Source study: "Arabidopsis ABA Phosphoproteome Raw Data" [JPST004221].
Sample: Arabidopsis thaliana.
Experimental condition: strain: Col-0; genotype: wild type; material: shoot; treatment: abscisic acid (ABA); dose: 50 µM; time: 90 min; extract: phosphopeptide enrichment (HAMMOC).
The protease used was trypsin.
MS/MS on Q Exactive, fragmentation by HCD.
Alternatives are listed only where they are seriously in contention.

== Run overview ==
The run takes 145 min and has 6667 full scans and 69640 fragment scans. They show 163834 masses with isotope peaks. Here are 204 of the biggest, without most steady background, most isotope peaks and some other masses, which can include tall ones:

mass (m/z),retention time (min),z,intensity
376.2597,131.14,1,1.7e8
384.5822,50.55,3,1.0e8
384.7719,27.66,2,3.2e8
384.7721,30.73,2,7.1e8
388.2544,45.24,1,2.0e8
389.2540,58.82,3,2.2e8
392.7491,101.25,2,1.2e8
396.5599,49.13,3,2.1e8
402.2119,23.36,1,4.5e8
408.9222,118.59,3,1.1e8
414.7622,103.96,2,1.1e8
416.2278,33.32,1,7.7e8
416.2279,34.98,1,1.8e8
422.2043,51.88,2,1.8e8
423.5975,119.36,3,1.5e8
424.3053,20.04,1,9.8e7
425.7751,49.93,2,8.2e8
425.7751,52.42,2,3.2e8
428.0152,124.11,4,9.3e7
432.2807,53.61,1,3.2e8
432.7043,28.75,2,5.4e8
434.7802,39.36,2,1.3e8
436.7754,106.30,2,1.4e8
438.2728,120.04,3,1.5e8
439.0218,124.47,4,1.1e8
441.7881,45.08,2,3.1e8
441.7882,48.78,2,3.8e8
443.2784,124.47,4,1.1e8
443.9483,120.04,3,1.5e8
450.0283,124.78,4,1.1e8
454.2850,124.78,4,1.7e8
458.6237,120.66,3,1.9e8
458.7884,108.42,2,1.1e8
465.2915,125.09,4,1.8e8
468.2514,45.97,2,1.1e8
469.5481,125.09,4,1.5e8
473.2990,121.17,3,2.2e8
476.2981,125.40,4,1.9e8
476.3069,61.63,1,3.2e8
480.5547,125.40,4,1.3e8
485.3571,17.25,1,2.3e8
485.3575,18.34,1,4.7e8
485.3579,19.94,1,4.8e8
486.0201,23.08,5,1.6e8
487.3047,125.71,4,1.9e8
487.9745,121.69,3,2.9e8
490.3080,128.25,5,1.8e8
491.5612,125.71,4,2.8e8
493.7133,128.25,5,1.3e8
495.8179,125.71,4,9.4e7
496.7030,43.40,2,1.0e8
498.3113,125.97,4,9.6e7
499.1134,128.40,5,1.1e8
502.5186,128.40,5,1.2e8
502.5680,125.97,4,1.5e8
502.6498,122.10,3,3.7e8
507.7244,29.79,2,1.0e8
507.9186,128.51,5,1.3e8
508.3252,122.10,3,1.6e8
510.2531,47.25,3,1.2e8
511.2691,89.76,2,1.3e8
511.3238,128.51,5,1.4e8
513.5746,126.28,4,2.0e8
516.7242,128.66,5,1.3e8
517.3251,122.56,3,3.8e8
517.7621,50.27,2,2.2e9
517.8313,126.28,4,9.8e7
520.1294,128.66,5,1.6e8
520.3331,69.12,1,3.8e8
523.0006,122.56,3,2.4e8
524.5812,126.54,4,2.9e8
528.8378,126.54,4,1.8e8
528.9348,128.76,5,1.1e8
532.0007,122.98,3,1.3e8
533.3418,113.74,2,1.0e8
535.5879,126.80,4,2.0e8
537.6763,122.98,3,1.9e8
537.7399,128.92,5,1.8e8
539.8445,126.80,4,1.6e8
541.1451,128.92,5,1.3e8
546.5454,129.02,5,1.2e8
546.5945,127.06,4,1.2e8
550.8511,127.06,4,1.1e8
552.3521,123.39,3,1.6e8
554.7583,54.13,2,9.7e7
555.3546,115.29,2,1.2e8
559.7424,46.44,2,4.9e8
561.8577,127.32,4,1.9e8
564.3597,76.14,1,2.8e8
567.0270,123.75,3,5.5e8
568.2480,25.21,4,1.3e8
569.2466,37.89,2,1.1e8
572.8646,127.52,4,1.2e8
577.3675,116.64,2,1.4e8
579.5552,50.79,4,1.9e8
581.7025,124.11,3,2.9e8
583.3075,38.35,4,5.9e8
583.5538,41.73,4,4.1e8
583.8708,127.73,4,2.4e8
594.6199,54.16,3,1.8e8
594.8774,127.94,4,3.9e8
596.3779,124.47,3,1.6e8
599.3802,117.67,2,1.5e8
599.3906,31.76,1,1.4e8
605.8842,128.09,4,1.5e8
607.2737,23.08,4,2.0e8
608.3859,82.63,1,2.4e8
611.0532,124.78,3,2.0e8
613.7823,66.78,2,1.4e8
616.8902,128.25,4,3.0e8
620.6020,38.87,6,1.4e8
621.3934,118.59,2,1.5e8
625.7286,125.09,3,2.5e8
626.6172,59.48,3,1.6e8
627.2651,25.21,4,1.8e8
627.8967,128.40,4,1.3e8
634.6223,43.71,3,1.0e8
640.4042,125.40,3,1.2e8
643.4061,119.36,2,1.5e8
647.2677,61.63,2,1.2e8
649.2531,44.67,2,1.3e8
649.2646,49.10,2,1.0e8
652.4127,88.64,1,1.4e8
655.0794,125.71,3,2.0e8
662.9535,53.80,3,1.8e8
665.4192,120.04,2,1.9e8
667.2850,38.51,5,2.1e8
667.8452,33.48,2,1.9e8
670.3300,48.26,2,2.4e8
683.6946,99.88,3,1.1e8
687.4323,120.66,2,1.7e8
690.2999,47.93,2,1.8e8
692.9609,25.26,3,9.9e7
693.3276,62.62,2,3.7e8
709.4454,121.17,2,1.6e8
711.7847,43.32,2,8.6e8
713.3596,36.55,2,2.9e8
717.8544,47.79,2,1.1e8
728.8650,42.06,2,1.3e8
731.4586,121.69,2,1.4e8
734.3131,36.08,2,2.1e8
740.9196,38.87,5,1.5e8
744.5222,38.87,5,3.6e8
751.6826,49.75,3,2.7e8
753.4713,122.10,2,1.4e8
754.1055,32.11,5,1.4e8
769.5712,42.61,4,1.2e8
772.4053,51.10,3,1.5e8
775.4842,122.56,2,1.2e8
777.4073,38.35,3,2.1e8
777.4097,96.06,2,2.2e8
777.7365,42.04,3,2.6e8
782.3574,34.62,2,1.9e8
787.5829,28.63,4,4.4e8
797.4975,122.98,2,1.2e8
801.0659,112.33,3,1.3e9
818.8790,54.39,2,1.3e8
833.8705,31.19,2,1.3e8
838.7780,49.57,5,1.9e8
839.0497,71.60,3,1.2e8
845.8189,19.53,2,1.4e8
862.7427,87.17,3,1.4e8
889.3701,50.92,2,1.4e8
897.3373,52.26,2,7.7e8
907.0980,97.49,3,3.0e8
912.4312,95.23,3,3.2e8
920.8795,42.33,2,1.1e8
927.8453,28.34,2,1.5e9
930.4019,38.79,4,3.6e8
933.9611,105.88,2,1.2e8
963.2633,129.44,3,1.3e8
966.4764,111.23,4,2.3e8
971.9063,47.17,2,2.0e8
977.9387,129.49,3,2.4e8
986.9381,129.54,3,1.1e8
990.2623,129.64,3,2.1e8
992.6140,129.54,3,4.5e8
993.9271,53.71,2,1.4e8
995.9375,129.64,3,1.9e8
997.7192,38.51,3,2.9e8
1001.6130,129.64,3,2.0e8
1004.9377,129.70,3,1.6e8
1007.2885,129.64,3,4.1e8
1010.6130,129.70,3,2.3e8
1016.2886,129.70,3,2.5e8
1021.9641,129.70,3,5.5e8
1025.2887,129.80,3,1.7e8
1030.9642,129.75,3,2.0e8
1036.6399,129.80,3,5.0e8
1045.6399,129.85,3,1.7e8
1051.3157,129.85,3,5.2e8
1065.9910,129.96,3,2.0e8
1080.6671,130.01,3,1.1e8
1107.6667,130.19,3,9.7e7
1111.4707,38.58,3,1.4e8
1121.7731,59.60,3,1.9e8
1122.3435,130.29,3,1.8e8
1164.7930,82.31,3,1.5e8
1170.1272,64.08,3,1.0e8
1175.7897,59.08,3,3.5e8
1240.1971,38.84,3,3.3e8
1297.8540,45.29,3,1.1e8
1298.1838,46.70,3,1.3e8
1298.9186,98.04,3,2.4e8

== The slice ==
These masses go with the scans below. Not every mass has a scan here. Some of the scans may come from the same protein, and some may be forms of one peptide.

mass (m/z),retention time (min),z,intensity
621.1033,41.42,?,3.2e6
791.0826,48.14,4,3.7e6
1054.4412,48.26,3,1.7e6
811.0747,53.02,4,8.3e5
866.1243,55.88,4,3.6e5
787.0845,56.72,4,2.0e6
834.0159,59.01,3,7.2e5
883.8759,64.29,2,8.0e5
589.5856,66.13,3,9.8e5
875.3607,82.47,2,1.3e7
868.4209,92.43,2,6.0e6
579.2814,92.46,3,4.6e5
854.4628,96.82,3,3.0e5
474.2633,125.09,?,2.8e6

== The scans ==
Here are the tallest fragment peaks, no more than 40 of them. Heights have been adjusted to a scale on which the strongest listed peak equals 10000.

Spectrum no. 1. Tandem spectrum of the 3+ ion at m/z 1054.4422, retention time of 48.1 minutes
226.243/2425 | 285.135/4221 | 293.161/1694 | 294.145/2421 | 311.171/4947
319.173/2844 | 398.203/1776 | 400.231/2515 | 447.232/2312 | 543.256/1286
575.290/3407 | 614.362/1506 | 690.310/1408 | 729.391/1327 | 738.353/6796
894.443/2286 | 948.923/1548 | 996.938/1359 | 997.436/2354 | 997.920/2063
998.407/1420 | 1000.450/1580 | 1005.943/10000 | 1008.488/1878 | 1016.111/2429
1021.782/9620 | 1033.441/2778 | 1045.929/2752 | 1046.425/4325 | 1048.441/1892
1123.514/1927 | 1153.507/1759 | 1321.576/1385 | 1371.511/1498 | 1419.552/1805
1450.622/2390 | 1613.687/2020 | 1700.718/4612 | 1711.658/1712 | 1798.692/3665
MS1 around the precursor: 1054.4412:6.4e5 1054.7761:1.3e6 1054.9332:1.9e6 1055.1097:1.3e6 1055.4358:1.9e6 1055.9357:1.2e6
Call: FHS[Phospho]M[Oxidation]EKPQFDHQNSSGSNYDDLTPQR [low, 50%]
Source protein: Regulator of Vps4 activity in the MVB pathway protein (ISTL1, F4HUX0), if the peptide is right
Peaks accounted for: 400.231 is y3+, 614.362 is y5+, 729.391 is y6+, 1153.507 is y20++, 285.135 is b2+, 1021.782 is precursor-H3PO4+++, 1048.441 is precursor-H2O+++

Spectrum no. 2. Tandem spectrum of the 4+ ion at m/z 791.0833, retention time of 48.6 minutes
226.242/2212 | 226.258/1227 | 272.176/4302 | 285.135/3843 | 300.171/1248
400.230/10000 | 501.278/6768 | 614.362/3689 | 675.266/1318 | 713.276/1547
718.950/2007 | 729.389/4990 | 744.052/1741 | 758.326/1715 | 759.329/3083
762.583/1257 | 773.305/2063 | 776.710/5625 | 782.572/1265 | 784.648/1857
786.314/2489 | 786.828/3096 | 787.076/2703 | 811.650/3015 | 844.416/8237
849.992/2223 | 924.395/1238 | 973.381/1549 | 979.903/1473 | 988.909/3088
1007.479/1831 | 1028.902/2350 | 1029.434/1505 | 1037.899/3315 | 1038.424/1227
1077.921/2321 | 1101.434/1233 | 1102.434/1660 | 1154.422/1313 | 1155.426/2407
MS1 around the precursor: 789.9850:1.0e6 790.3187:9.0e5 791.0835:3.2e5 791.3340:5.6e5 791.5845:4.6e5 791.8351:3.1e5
Call: FHS[Phospho]M[Oxidation]EKPQFDHQNSSGSNYDDLTPQR [low, 55%] or FHSM[Oxidation]EKPQFDHQNS[Phospho]SGSNYDDLTPQR [very low, 15%] or FHSM[Oxidation]EKPQFDHQNSS[Phospho]GSNYDDLTPQR [very low, 10%] or FHSM[Oxidation]EKPQFDHQNSSGS[Phospho]NYDDLTPQR [very low, 10%]
Source protein: Regulator of Vps4 activity in the MVB pathway protein (ISTL1, F4HUX0)
Peaks accounted for (best match): 400.230 is y3+, 501.278 is y4+, 614.362 is y5+, 729.389 is y6+, 844.416 is y7+, 1007.479 is y8+, 285.135 is b2+, 1077.921 is b18++, 718.950 is b18+++, 773.305 is b19+++, 811.650 is b20+++, 849.992 is b21+++, 758.326 is b6-H3PO4+, 786.828 is precursor-NH3++++, 787.076 is precursor-NH3++++ M+1

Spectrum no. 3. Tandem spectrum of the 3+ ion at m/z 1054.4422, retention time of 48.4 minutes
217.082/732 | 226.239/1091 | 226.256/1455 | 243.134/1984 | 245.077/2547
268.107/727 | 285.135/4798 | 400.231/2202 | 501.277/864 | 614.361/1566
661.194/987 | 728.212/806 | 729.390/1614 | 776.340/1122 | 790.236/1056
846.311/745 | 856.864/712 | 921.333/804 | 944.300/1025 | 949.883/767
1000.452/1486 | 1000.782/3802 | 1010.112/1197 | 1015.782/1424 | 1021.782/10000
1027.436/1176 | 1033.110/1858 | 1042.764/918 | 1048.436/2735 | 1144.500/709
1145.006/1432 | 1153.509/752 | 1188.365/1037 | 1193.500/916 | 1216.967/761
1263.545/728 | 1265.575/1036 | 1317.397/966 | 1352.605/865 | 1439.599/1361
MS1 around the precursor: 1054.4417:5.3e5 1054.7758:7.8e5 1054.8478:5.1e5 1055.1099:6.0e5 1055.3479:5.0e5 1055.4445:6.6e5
Call: FHSM[Oxidation]EKPQFDHQNS[Phospho]SGSNYDDLTPQR [medium, 80%] or FHSM[Oxidation]EKPQFDHQNSS[Phospho]GSNYDDLTPQR [very low, 5%]
Source protein: Regulator of Vps4 activity in the MVB pathway protein (ISTL1, F4HUX0)
Peaks accounted for (best match): 400.231 is y3+, 501.277 is y4+, 614.361 is y5+, 729.390 is y6+, 1265.575 is y11+, 1352.605 is y12+, 949.883 is y16++, 1193.500 is y20++, 285.135 is b2+, 776.340 is b6+, 1263.545 is b10+, 1216.967 is b20++, 1144.500 is y20-H3PO4++, 1021.782 is precursor-H3PO4+++, 1033.110 is precursor-CH4SO+++, 1048.436 is precursor-H2O+++, 1145.006 is y20-H3PO4++ M+1

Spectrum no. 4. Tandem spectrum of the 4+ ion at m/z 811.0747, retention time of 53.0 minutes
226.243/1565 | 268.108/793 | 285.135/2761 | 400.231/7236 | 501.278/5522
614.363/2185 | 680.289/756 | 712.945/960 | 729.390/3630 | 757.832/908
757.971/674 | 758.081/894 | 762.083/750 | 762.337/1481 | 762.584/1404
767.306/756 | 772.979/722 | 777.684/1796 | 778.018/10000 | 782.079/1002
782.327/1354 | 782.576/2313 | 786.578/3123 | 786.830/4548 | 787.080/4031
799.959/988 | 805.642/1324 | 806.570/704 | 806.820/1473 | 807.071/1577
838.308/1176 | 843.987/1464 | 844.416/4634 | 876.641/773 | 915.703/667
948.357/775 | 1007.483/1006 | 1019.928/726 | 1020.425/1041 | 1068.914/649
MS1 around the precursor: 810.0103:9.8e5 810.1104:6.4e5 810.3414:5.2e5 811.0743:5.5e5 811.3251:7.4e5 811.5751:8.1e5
Call: FHS[Phospho]M[Oxidation]EKPQFDHQNS[Phospho]SGSNYDDLTPQR [very low, 20%] or FHS[Phospho]M[Oxidation]EKPQFDHQNSS[Phospho]GSNYDDLTPQR [very low, 15%] or FHSM[Oxidation]EKPQFDHQNS[Phospho]S[Phospho]GSNYDDLTPQR [very low, 15%] or FHS[Phospho]M[Oxidation]EKPQFDHQNSSGS[Phospho]NYDDLTPQR [very low, 15%]
Source protein: Regulator of Vps4 activity in the MVB pathway protein (ISTL1, F4HUX0), if the peptide is right
Peaks accounted for (best match): 400.231 is y3+, 501.278 is y4+, 614.363 is y5+, 729.390 is y6+, 844.416 is y7+, 1007.483 is y8+, 285.135 is b2+, 799.959 is b19+++, 838.308 is b20+++, 876.641 is b21+++, 1068.914 is b18-H3PO4++, 786.578 is precursor-H3PO4++++, 806.570 is precursor-H2O++++, 806.820 is precursor-NH3++++, 786.830 is precursor-H3PO4++++ M+1, 787.080 is precursor-H3PO4++++ M+2, 807.071 is precursor-NH3++++ M+1

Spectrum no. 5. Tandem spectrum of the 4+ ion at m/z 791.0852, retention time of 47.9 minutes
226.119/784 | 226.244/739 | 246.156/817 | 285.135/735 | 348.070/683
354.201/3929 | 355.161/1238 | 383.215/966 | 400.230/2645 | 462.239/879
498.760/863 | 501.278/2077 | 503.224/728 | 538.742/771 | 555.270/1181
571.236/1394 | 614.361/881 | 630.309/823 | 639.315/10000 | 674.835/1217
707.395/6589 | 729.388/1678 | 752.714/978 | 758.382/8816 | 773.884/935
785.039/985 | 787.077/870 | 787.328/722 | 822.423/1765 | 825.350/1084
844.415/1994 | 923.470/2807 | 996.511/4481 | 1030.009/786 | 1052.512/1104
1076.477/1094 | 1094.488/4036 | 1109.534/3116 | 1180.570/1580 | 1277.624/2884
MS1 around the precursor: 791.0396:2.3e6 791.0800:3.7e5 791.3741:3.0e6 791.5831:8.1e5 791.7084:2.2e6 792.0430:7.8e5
Call: FHS[Phospho]M[Oxidation]EKPQFDHQNSSGSNYDDLTPQR [very low, 15%] or FHSM[Oxidation]EKPQFDHQNSSGSNY[Phospho]DDLTPQR [very low, 15%] or FHSM[Oxidation]EKPQFDHQNSSGS[Phospho]NYDDLTPQR [very low, 10%] or FHSM[Oxidation]EKPQFDHQNS[Phospho]SGSNYDDLTPQR [very low, 10%]
Source protein: Regulator of Vps4 activity in the MVB pathway protein (ISTL1, F4HUX0), if the peptide is right
Peaks accounted for (best match): 400.230 is y3+, 501.278 is y4+, 614.361 is y5+, 729.388 is y6+, 844.415 is y7+, 285.135 is b2+

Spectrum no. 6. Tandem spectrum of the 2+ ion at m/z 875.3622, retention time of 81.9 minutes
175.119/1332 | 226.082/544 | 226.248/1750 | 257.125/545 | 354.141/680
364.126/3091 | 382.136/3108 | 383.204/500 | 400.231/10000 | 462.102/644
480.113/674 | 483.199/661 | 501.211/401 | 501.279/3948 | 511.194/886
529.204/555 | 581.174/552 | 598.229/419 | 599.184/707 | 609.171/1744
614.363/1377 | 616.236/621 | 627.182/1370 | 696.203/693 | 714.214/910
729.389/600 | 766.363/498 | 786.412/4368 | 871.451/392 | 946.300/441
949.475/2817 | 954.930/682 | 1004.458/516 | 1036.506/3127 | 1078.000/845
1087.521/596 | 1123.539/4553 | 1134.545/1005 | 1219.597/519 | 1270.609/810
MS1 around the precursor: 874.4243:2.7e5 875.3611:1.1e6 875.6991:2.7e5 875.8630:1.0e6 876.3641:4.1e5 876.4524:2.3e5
Call: [Gln->pyro-Glu]-QNSS[Phospho]FSSYGDLTPQR [low, 50%] or [Gln->pyro-Glu]-QNS[Phospho]SFSSYGDLTPQR [low, 45%]
Source protein: Regulator of Vps4 activity in the MVB pathway protein (ISTL1, F4HUX0)
Peaks accounted for (best match): 175.119 is y1+, 400.231 is y3+, 501.279 is y4+, 614.363 is y5+, 729.389 is y6+, 786.412 is y7+, 949.475 is y8+, 1036.506 is y9+, 1123.539 is y10+, 1270.609 is y11+, 226.082 is b2+, 480.113 is b4+, 627.182 is b5+, 714.214 is b6+, 383.204 is y3-NH3+, 382.136 is b4-H3PO4+, 462.102 is b4-H2O+, 529.204 is b5-H3PO4+, 609.171 is b5-H2O+, 616.236 is b6-H3PO4+, 696.203 is b6-H2O+, 946.300 is b8-H2O+, 599.184 is a5+

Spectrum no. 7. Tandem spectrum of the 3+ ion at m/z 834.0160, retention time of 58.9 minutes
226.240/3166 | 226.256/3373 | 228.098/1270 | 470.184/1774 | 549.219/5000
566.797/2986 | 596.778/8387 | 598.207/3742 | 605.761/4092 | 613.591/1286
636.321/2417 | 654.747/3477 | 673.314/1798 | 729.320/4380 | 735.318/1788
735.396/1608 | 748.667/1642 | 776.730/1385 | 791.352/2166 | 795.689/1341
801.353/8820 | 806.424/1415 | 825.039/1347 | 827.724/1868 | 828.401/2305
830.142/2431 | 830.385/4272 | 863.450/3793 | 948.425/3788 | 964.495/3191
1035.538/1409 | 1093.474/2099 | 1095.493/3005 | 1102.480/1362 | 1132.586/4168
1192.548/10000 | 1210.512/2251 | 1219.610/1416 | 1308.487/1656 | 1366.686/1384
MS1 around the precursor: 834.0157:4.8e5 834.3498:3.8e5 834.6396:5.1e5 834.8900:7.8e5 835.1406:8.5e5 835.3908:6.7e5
Call: SAS[Phospho]YEHTSHDLPFDSENAGVEK [very low, 25%] or SASYEHTS[Phospho]HDLPFDSENAGVEK [very low, 15%] or S[Phospho]ASYEHTSHDLPFDSENAGVEK [very low, 10%] or SASYEHT[Phospho]SHDLPFDSENAGVEK [very low, 5%]
Source protein: Regulator of Vps4 activity in the MVB pathway protein (ISTL1, F4HUX0), if the peptide is right
Peaks accounted for (best match): 948.425 is y9+, 1095.493 is y10+, 1192.548 is y11+, 596.778 is y11++, 598.207 is b10++, 1308.487 is b11+, 654.747 is b11++, 228.098 is b3-H3PO4+, 549.219 is b10-H3PO4++, 1210.512 is b11-H3PO4+, 605.761 is b11-H3PO4++, 801.353 is precursor-H3PO4+++

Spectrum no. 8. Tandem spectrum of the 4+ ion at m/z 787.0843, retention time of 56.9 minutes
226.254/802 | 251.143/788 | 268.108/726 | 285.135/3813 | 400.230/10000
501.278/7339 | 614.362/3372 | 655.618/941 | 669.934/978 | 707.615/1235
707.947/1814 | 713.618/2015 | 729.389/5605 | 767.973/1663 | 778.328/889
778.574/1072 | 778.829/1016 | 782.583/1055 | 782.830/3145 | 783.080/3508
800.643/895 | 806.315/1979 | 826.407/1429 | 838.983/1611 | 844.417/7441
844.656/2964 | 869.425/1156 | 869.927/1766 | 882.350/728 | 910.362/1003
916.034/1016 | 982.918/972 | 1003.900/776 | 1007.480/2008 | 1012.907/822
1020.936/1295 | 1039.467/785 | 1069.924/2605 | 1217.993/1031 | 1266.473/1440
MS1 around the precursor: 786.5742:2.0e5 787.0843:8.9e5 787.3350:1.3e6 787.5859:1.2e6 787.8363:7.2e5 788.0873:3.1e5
Call: FHS[Phospho]MEKPQFDHQNSSGSNYDDLTPQR [very low, 35%] or FHSMEKPQFDHQNS[Phospho]SGSNYDDLTPQR [very low, 25%] or FHSMEKPQFDHQNSS[Phospho]GSNYDDLTPQR [very low, 25%] or FHSMEKPQFDHQNSSGS[Phospho]NYDDLTPQR [very low, 5%]
Source protein: Regulator of Vps4 activity in the MVB pathway protein (ISTL1, F4HUX0)
Peaks accounted for (best match): 400.230 is y3+, 501.278 is y4+, 251.143 is y4++, 614.362 is y5+, 729.389 is y6+, 844.417 is y7+, 1007.480 is y8+, 285.135 is b2+, 1012.907 is b17++, 1069.924 is b18++, 713.618 is b18+++, 767.973 is b19+++, 806.315 is b20+++, 1266.473 is b21++, 844.656 is b21+++, 882.350 is b22+++, 916.034 is b23+++, 826.407 is y7-H2O+, 1003.900 is b17-H2O++, 1020.936 is b18-H3PO4++, 782.583 is precursor-H2O++++, 782.830 is precursor-NH3++++, 783.080 is precursor-NH3++++ M+1

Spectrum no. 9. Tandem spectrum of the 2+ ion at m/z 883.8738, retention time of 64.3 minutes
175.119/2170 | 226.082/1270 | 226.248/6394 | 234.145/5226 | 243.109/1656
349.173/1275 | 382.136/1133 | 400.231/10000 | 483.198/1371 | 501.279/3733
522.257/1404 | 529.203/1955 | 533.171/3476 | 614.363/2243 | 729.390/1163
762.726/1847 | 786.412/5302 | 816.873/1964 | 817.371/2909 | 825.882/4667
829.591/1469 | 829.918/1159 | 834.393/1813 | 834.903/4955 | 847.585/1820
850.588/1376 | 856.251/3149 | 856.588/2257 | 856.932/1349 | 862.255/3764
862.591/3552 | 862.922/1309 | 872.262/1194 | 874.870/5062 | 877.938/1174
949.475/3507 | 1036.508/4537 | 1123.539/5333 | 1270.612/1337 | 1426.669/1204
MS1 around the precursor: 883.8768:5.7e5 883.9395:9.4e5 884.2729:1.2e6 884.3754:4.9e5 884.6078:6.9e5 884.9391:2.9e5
Call: QNS[Phospho]SFSSYGDLTPQR [low, 60%] or QNSS[Phospho]FSSYGDLTPQR [low, 40%]
Source protein: Regulator of Vps4 activity in the MVB pathway protein (ISTL1, F4HUX0)
Peaks accounted for (best match): 175.119 is y1+, 400.231 is y3+, 501.279 is y4+, 614.363 is y5+, 729.390 is y6+, 786.412 is y7+, 949.475 is y8+, 1036.508 is y9+, 1123.539 is y10+, 1270.612 is y11+, 243.109 is b2+, 1426.669 is y13-H3PO4+, 226.082 is b2-NH3+, 874.870 is precursor-H2O++

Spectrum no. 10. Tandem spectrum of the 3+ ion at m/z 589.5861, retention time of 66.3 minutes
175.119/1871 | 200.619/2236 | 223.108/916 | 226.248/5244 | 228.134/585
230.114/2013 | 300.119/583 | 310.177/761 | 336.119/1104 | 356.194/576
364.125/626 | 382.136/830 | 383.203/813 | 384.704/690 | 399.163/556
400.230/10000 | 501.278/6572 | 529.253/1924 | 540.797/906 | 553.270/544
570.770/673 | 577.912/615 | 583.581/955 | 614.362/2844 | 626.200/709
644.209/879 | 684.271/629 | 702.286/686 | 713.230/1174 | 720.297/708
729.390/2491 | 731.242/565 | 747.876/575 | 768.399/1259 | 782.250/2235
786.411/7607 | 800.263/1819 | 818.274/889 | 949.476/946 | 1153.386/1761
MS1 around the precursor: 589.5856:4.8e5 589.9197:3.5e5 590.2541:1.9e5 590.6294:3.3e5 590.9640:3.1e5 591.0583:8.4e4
Call: QNS[Phospho]SFSSYGDLTPQR [low, 60%] or QNSS[Phospho]FSSYGDLTPQR [low, 40%]
Source protein: Regulator of Vps4 activity in the MVB pathway protein (ISTL1, F4HUX0)
Peaks accounted for (best match): 175.119 is y1+, 400.230 is y3+, 200.619 is y3++, 501.278 is y4+, 614.362 is y5+, 729.390 is y6+, 786.411 is y7+, 949.476 is y8+, 644.209 is b5+, 731.242 is b6+, 818.274 is b7+, 1153.386 is b10+, 383.203 is y3-NH3+, 356.194 is y6-H2O++, 768.399 is y7-H2O+, 384.704 is y7-H2O++, 553.270 is y10-H2O++, 399.163 is b4-H3PO4+, 626.200 is b5-H2O+, 713.230 is b6-H2O+, 720.297 is b7-H3PO4+, 800.263 is b7-H2O+, 583.581 is precursor-H2O+++, 336.119 is internal YGD

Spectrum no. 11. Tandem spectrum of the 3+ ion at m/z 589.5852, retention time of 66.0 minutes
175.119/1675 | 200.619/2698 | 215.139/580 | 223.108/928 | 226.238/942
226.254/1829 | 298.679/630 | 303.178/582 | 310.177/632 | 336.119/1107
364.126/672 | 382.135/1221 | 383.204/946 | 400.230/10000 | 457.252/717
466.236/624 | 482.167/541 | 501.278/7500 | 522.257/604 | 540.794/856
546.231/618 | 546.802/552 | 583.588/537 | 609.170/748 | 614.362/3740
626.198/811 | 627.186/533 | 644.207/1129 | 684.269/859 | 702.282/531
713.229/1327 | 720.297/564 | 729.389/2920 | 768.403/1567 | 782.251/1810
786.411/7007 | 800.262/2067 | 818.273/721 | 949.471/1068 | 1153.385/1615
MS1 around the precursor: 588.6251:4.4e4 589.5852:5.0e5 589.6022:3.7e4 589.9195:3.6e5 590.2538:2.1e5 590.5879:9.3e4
Call: QNS[Phospho]SFSSYGDLTPQR [low, 55%] or QNSS[Phospho]FSSYGDLTPQR [low, 40%]
Source protein: Regulator of Vps4 activity in the MVB pathway protein (ISTL1, F4HUX0)
Peaks accounted for (best match): 175.119 is y1+, 303.178 is y2+, 400.230 is y3+, 200.619 is y3++, 501.278 is y4+, 614.362 is y5+, 729.389 is y6+, 786.411 is y7+, 949.471 is y8+, 644.207 is b5+, 818.273 is b7+, 1153.385 is b10+, 383.204 is y3-NH3+, 298.679 is y5-H2O++, 768.403 is y7-H2O+, 466.236 is y8-H2O++, 546.231 is b5-H3PO4+, 626.198 is b5-H2O+, 627.186 is b5-NH3+, 713.229 is b6-H2O+, 720.297 is b7-H3PO4+, 800.262 is b7-H2O+, 215.139 is internal LT, 336.119 is internal YGD

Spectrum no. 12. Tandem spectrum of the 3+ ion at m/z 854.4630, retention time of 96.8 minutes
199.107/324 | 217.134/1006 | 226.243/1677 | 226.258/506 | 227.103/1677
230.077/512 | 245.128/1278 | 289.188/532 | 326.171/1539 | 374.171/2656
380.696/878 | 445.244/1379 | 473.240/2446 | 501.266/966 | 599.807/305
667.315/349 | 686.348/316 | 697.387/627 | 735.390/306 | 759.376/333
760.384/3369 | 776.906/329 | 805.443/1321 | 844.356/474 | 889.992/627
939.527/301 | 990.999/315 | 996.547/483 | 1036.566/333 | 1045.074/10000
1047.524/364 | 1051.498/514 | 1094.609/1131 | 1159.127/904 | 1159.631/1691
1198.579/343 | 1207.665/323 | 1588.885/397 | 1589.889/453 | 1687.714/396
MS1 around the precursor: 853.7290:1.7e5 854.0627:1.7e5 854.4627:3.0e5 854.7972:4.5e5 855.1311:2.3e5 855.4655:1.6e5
Call: FPEVPNVLLRPTPGATSVNAPDAAK [high, 99%]
Source protein: Regulator of Vps4 activity in the MVB pathway protein (ISTL1, F4HUX0)
Peaks accounted for: 289.188 is y3+, 501.266 is y5+, 686.348 is y7+, 599.807 is y13++, 776.906 is y16++, 889.992 is y18++, 939.527 is y19++, 996.547 is y20++, 1045.074 is y21++, 1094.609 is y22++, 1159.127 is y23++, 1207.665 is y24++, 805.443 is y24+++, 245.128 is b2+, 374.171 is b3+, 473.240 is b4+, 1588.885 is b15+, 1036.566 is y21-NH3++, 667.315 is b6-NH3+, 217.134 is a2+, 445.244 is a4+, 199.107 is internal PT, 227.103 is internal PE, 326.171 is internal PEV, 1159.631 is y23++ M+1, 1589.889 is b15+ M+1

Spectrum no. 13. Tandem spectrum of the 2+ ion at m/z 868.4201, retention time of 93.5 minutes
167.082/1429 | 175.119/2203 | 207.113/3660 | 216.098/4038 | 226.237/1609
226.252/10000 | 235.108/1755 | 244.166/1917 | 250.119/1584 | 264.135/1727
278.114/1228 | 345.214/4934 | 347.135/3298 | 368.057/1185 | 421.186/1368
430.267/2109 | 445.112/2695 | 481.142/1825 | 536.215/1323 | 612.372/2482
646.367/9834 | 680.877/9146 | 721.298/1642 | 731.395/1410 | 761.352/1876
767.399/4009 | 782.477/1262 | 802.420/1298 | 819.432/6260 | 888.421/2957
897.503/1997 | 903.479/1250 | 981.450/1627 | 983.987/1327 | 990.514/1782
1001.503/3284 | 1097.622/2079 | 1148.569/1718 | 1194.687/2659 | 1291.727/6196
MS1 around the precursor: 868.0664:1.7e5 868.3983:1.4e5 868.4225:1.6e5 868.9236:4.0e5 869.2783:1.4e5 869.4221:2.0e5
Call: NYS[Phospho]PPSIDAVGPIPTK [high, 99%]
Source protein: Regulator of Vps4 activity in the MVB pathway protein (ISTL1, F4HUX0)
Peaks accounted for: 345.214 is y3+, 612.372 is y6+, 782.477 is y8+, 897.503 is y9+, 1097.622 is y11+, 1291.727 is y13+, 646.367 is y13++, 278.114 is b2+, 445.112 is b3+, 680.877 is y14-H3PO4++, 347.135 is b3-H3PO4+, 250.119 is a2+, 819.432 is precursor-H3PO4++

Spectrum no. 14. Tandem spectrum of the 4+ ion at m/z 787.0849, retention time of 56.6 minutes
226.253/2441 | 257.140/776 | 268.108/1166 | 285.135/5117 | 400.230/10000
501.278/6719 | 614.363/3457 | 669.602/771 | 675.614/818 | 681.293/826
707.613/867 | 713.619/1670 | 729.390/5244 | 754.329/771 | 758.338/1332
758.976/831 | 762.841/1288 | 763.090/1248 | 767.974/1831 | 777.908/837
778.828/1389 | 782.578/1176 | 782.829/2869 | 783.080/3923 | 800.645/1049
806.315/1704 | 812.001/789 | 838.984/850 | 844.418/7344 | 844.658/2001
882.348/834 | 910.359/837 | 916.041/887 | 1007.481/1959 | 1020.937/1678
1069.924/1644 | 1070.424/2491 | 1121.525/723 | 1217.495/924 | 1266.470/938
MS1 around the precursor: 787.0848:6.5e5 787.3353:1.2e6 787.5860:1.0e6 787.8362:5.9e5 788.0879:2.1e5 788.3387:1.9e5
Call: FHS[Phospho]MEKPQFDHQNSSGSNYDDLTPQR [very low, 35%] or FHSMEKPQFDHQNS[Phospho]SGSNYDDLTPQR [very low, 25%] or FHSMEKPQFDHQNSS[Phospho]GSNYDDLTPQR [very low, 25%] or FHSMEKPQFDHQNSSGS[Phospho]NYDDLTPQR [very low, 5%]
Source protein: Regulator of Vps4 activity in the MVB pathway protein (ISTL1, F4HUX0)
Peaks accounted for (best match): 400.230 is y3+, 501.278 is y4+, 614.363 is y5+, 729.390 is y6+, 844.418 is y7+, 1007.481 is y8+, 1121.525 is y9+, 285.135 is b2+, 1069.924 is b18++, 713.619 is b18+++, 767.974 is b19+++, 806.315 is b20+++, 844.658 is b21+++, 882.348 is b22+++, 916.041 is b23+++, 1020.937 is b18-H3PO4++, 1217.495 is b21-H3PO4++, 257.140 is a2+, 782.578 is precursor-H2O++++, 782.829 is precursor-NH3++++, 783.080 is precursor-NH3++++ M+1, 1070.424 is b18++ M+1

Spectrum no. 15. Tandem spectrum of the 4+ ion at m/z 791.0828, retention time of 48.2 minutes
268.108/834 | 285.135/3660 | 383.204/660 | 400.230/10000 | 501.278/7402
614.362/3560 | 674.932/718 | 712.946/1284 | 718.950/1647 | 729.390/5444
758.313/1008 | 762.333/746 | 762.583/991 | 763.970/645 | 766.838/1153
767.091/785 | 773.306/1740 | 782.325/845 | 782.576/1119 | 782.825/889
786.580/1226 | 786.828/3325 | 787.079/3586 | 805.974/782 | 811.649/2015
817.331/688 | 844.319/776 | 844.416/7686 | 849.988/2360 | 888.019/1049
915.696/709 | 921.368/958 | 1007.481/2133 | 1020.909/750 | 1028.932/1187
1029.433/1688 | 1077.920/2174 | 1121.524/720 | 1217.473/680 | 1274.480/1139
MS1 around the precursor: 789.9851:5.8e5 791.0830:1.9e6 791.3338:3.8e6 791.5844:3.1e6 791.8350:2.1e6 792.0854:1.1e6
Call: FHSM[Oxidation]EKPQFDHQNS[Phospho]SGSNYDDLTPQR [very low, 30%] or FHSM[Oxidation]EKPQFDHQNSS[Phospho]GSNYDDLTPQR [very low, 25%] or FHS[Phospho]M[Oxidation]EKPQFDHQNSSGSNYDDLTPQR [very low, 20%] or FHSM[Oxidation]EKPQFDHQNSSGS[Phospho]NYDDLTPQR [very low, 10%]
Source protein: Regulator of Vps4 activity in the MVB pathway protein (ISTL1, F4HUX0)
Peaks accounted for (best match): 400.230 is y3+, 501.278 is y4+, 614.362 is y5+, 729.390 is y6+, 844.416 is y7+, 1007.481 is y8+, 1121.524 is y9+, 817.331 is y14++, 285.135 is b2+, 1020.909 is b17++, 1077.920 is b18++, 718.950 is b18+++, 773.306 is b19+++, 811.649 is b20+++, 1274.480 is b21++, 849.988 is b21+++, 921.368 is b23+++, 383.204 is y3-NH3+, 1028.932 is b18-H3PO4++, 786.580 is precursor-H2O++++, 786.828 is precursor-NH3++++, 787.079 is precursor-NH3++++ M+1, 1029.433 is b18-H3PO4++ M+1

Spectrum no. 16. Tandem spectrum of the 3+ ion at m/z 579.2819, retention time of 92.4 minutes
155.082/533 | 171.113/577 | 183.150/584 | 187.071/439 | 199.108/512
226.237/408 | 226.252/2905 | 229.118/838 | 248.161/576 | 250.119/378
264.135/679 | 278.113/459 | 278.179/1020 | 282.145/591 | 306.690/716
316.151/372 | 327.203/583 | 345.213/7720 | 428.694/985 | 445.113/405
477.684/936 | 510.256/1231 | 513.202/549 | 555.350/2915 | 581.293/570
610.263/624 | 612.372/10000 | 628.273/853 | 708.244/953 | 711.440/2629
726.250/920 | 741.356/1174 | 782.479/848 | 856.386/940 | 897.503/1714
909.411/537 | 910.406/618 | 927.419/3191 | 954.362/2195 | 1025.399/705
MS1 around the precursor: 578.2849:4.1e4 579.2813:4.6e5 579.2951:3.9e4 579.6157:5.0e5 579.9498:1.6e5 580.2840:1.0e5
Same neutral mass as scan 13, at another charge. Shared peaks include that scan's b2+, b3+, y3+, y6+, y8+ and y9+.
Call: NYS[Phospho]PPSIDAVGPIPTK [high, 98%]
Source protein: Regulator of Vps4 activity in the MVB pathway protein (ISTL1, F4HUX0)
Peaks accounted for: 248.161 is y2+, 345.213 is y3+, 555.350 is y5+, 278.179 is y5++, 612.372 is y6+, 306.690 is y6++, 711.440 is y7+, 782.479 is y8+, 897.503 is y9+, 278.113 is b2+, 445.113 is b3+, 726.250 is b6+, 954.362 is b8+, 1025.399 is b9+, 327.203 is y3-H2O+, 628.273 is b6-H3PO4+, 708.244 is b6-H2O+, 741.356 is b7-H3PO4+, 856.386 is b8-H3PO4+, 927.419 is b9-H3PO4+, 250.119 is a2+, 155.082 is internal GP, 171.113 is internal AV, 187.071 is internal DA, 199.108 is internal PT, 229.118 is internal ID, 264.135 is internal PPS-H2O, 282.145 is internal PPS, 316.151 is internal SID, 510.256 is internal PPSID, 581.293 is internal PPSIDA

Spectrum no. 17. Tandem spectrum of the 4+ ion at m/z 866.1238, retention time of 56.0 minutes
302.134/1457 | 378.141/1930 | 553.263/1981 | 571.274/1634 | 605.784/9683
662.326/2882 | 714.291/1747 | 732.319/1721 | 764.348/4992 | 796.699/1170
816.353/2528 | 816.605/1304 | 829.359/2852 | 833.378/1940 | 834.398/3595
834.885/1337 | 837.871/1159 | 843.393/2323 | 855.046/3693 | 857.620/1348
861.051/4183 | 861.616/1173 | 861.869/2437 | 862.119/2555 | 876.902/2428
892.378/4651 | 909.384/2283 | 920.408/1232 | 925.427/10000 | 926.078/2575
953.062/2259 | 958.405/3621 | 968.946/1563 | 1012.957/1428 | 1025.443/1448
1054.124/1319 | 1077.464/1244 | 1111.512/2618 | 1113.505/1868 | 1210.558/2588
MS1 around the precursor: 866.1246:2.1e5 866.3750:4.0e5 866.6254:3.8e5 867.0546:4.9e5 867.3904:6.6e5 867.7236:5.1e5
Call: AETSSLFNSEQNNQQPQTHS[Phospho]SM[Oxidation]EKPQFDR [very low, 25%] or AETSSLFNSEQNNQQPQTHSS[Phospho]M[Oxidation]EKPQFDR [very low, 20%] or AETSSLFNSEQNNQQPQT[Phospho]HSSM[Oxidation]EKPQFDR [very low, 15%]
Source protein: Regulator of Vps4 activity in the MVB pathway protein (ISTL1, F4HUX0), if the peptide is right
Peaks accounted for (best match): 662.326 is y5+, 892.378 is y14++, 1077.464 is y17++, 909.384 is y22+++, 958.405 is y23+++, 1054.124 is y26+++, 302.134 is b3+, 843.393 is y14-H3PO4++, 571.274 is b6-H2O+, 833.378 is b8-NH3+, 920.408 is b9-NH3+, 861.616 is precursor-H2O++++, 861.869 is precursor-NH3++++, 862.119 is precursor-NH3++++ M+1

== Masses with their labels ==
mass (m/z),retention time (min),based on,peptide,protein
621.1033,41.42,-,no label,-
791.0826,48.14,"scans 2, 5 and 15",FHS[Phospho]M[Oxidation]EKPQFDHQNSSGSNYDDLTPQR (site uncertain),ISTL1
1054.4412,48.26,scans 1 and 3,FHSM[Oxidation]EKPQFDHQNS[Phospho]SGSNYDDLTPQR (site uncertain),ISTL1
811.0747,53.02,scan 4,FHS[Phospho]M[Oxidation]EKPQFDHQNS[Phospho]SGSNYDDLTPQR (only a guess),"ISTL1, if the peptide is right"
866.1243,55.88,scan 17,AETSSLFNSEQNNQQPQTHS[Phospho]SM[Oxidation]EKPQFDR (only a guess),"ISTL1, if the peptide is right"
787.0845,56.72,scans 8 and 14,FHS[Phospho]MEKPQFDHQNSSGSNYDDLTPQR (site uncertain),ISTL1
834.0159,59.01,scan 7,SAS[Phospho]YEHTSHDLPFDSENAGVEK (only a guess),"ISTL1, if the peptide is right"
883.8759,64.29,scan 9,QNS[Phospho]SFSSYGDLTPQR (site uncertain),ISTL1
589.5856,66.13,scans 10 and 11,QNS[Phospho]SFSSYGDLTPQR (site uncertain),ISTL1
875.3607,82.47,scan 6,[Gln->pyro-Glu]-QNSS[Phospho]FSSYGDLTPQR (site uncertain),ISTL1
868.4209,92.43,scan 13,NYS[Phospho]PPSIDAVGPIPTK,ISTL1
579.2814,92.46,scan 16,NYS[Phospho]PPSIDAVGPIPTK,ISTL1
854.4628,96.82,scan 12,FPEVPNVLLRPTPGATSVNAPDAAK,ISTL1
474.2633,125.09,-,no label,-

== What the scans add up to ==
- Scans 2, 3, 6, 8, 9, 10, 11, 12, 13, 14, 15 and 16: 4 peptides of Regulator of Vps4 activity in the MVB pathway protein (ISTL1, F4HUX0). These scans cover residues 275-299, 355-370 and 497-537 of its 649 residues. Scans 1, 4, 5, 7 and 17 may belong here too.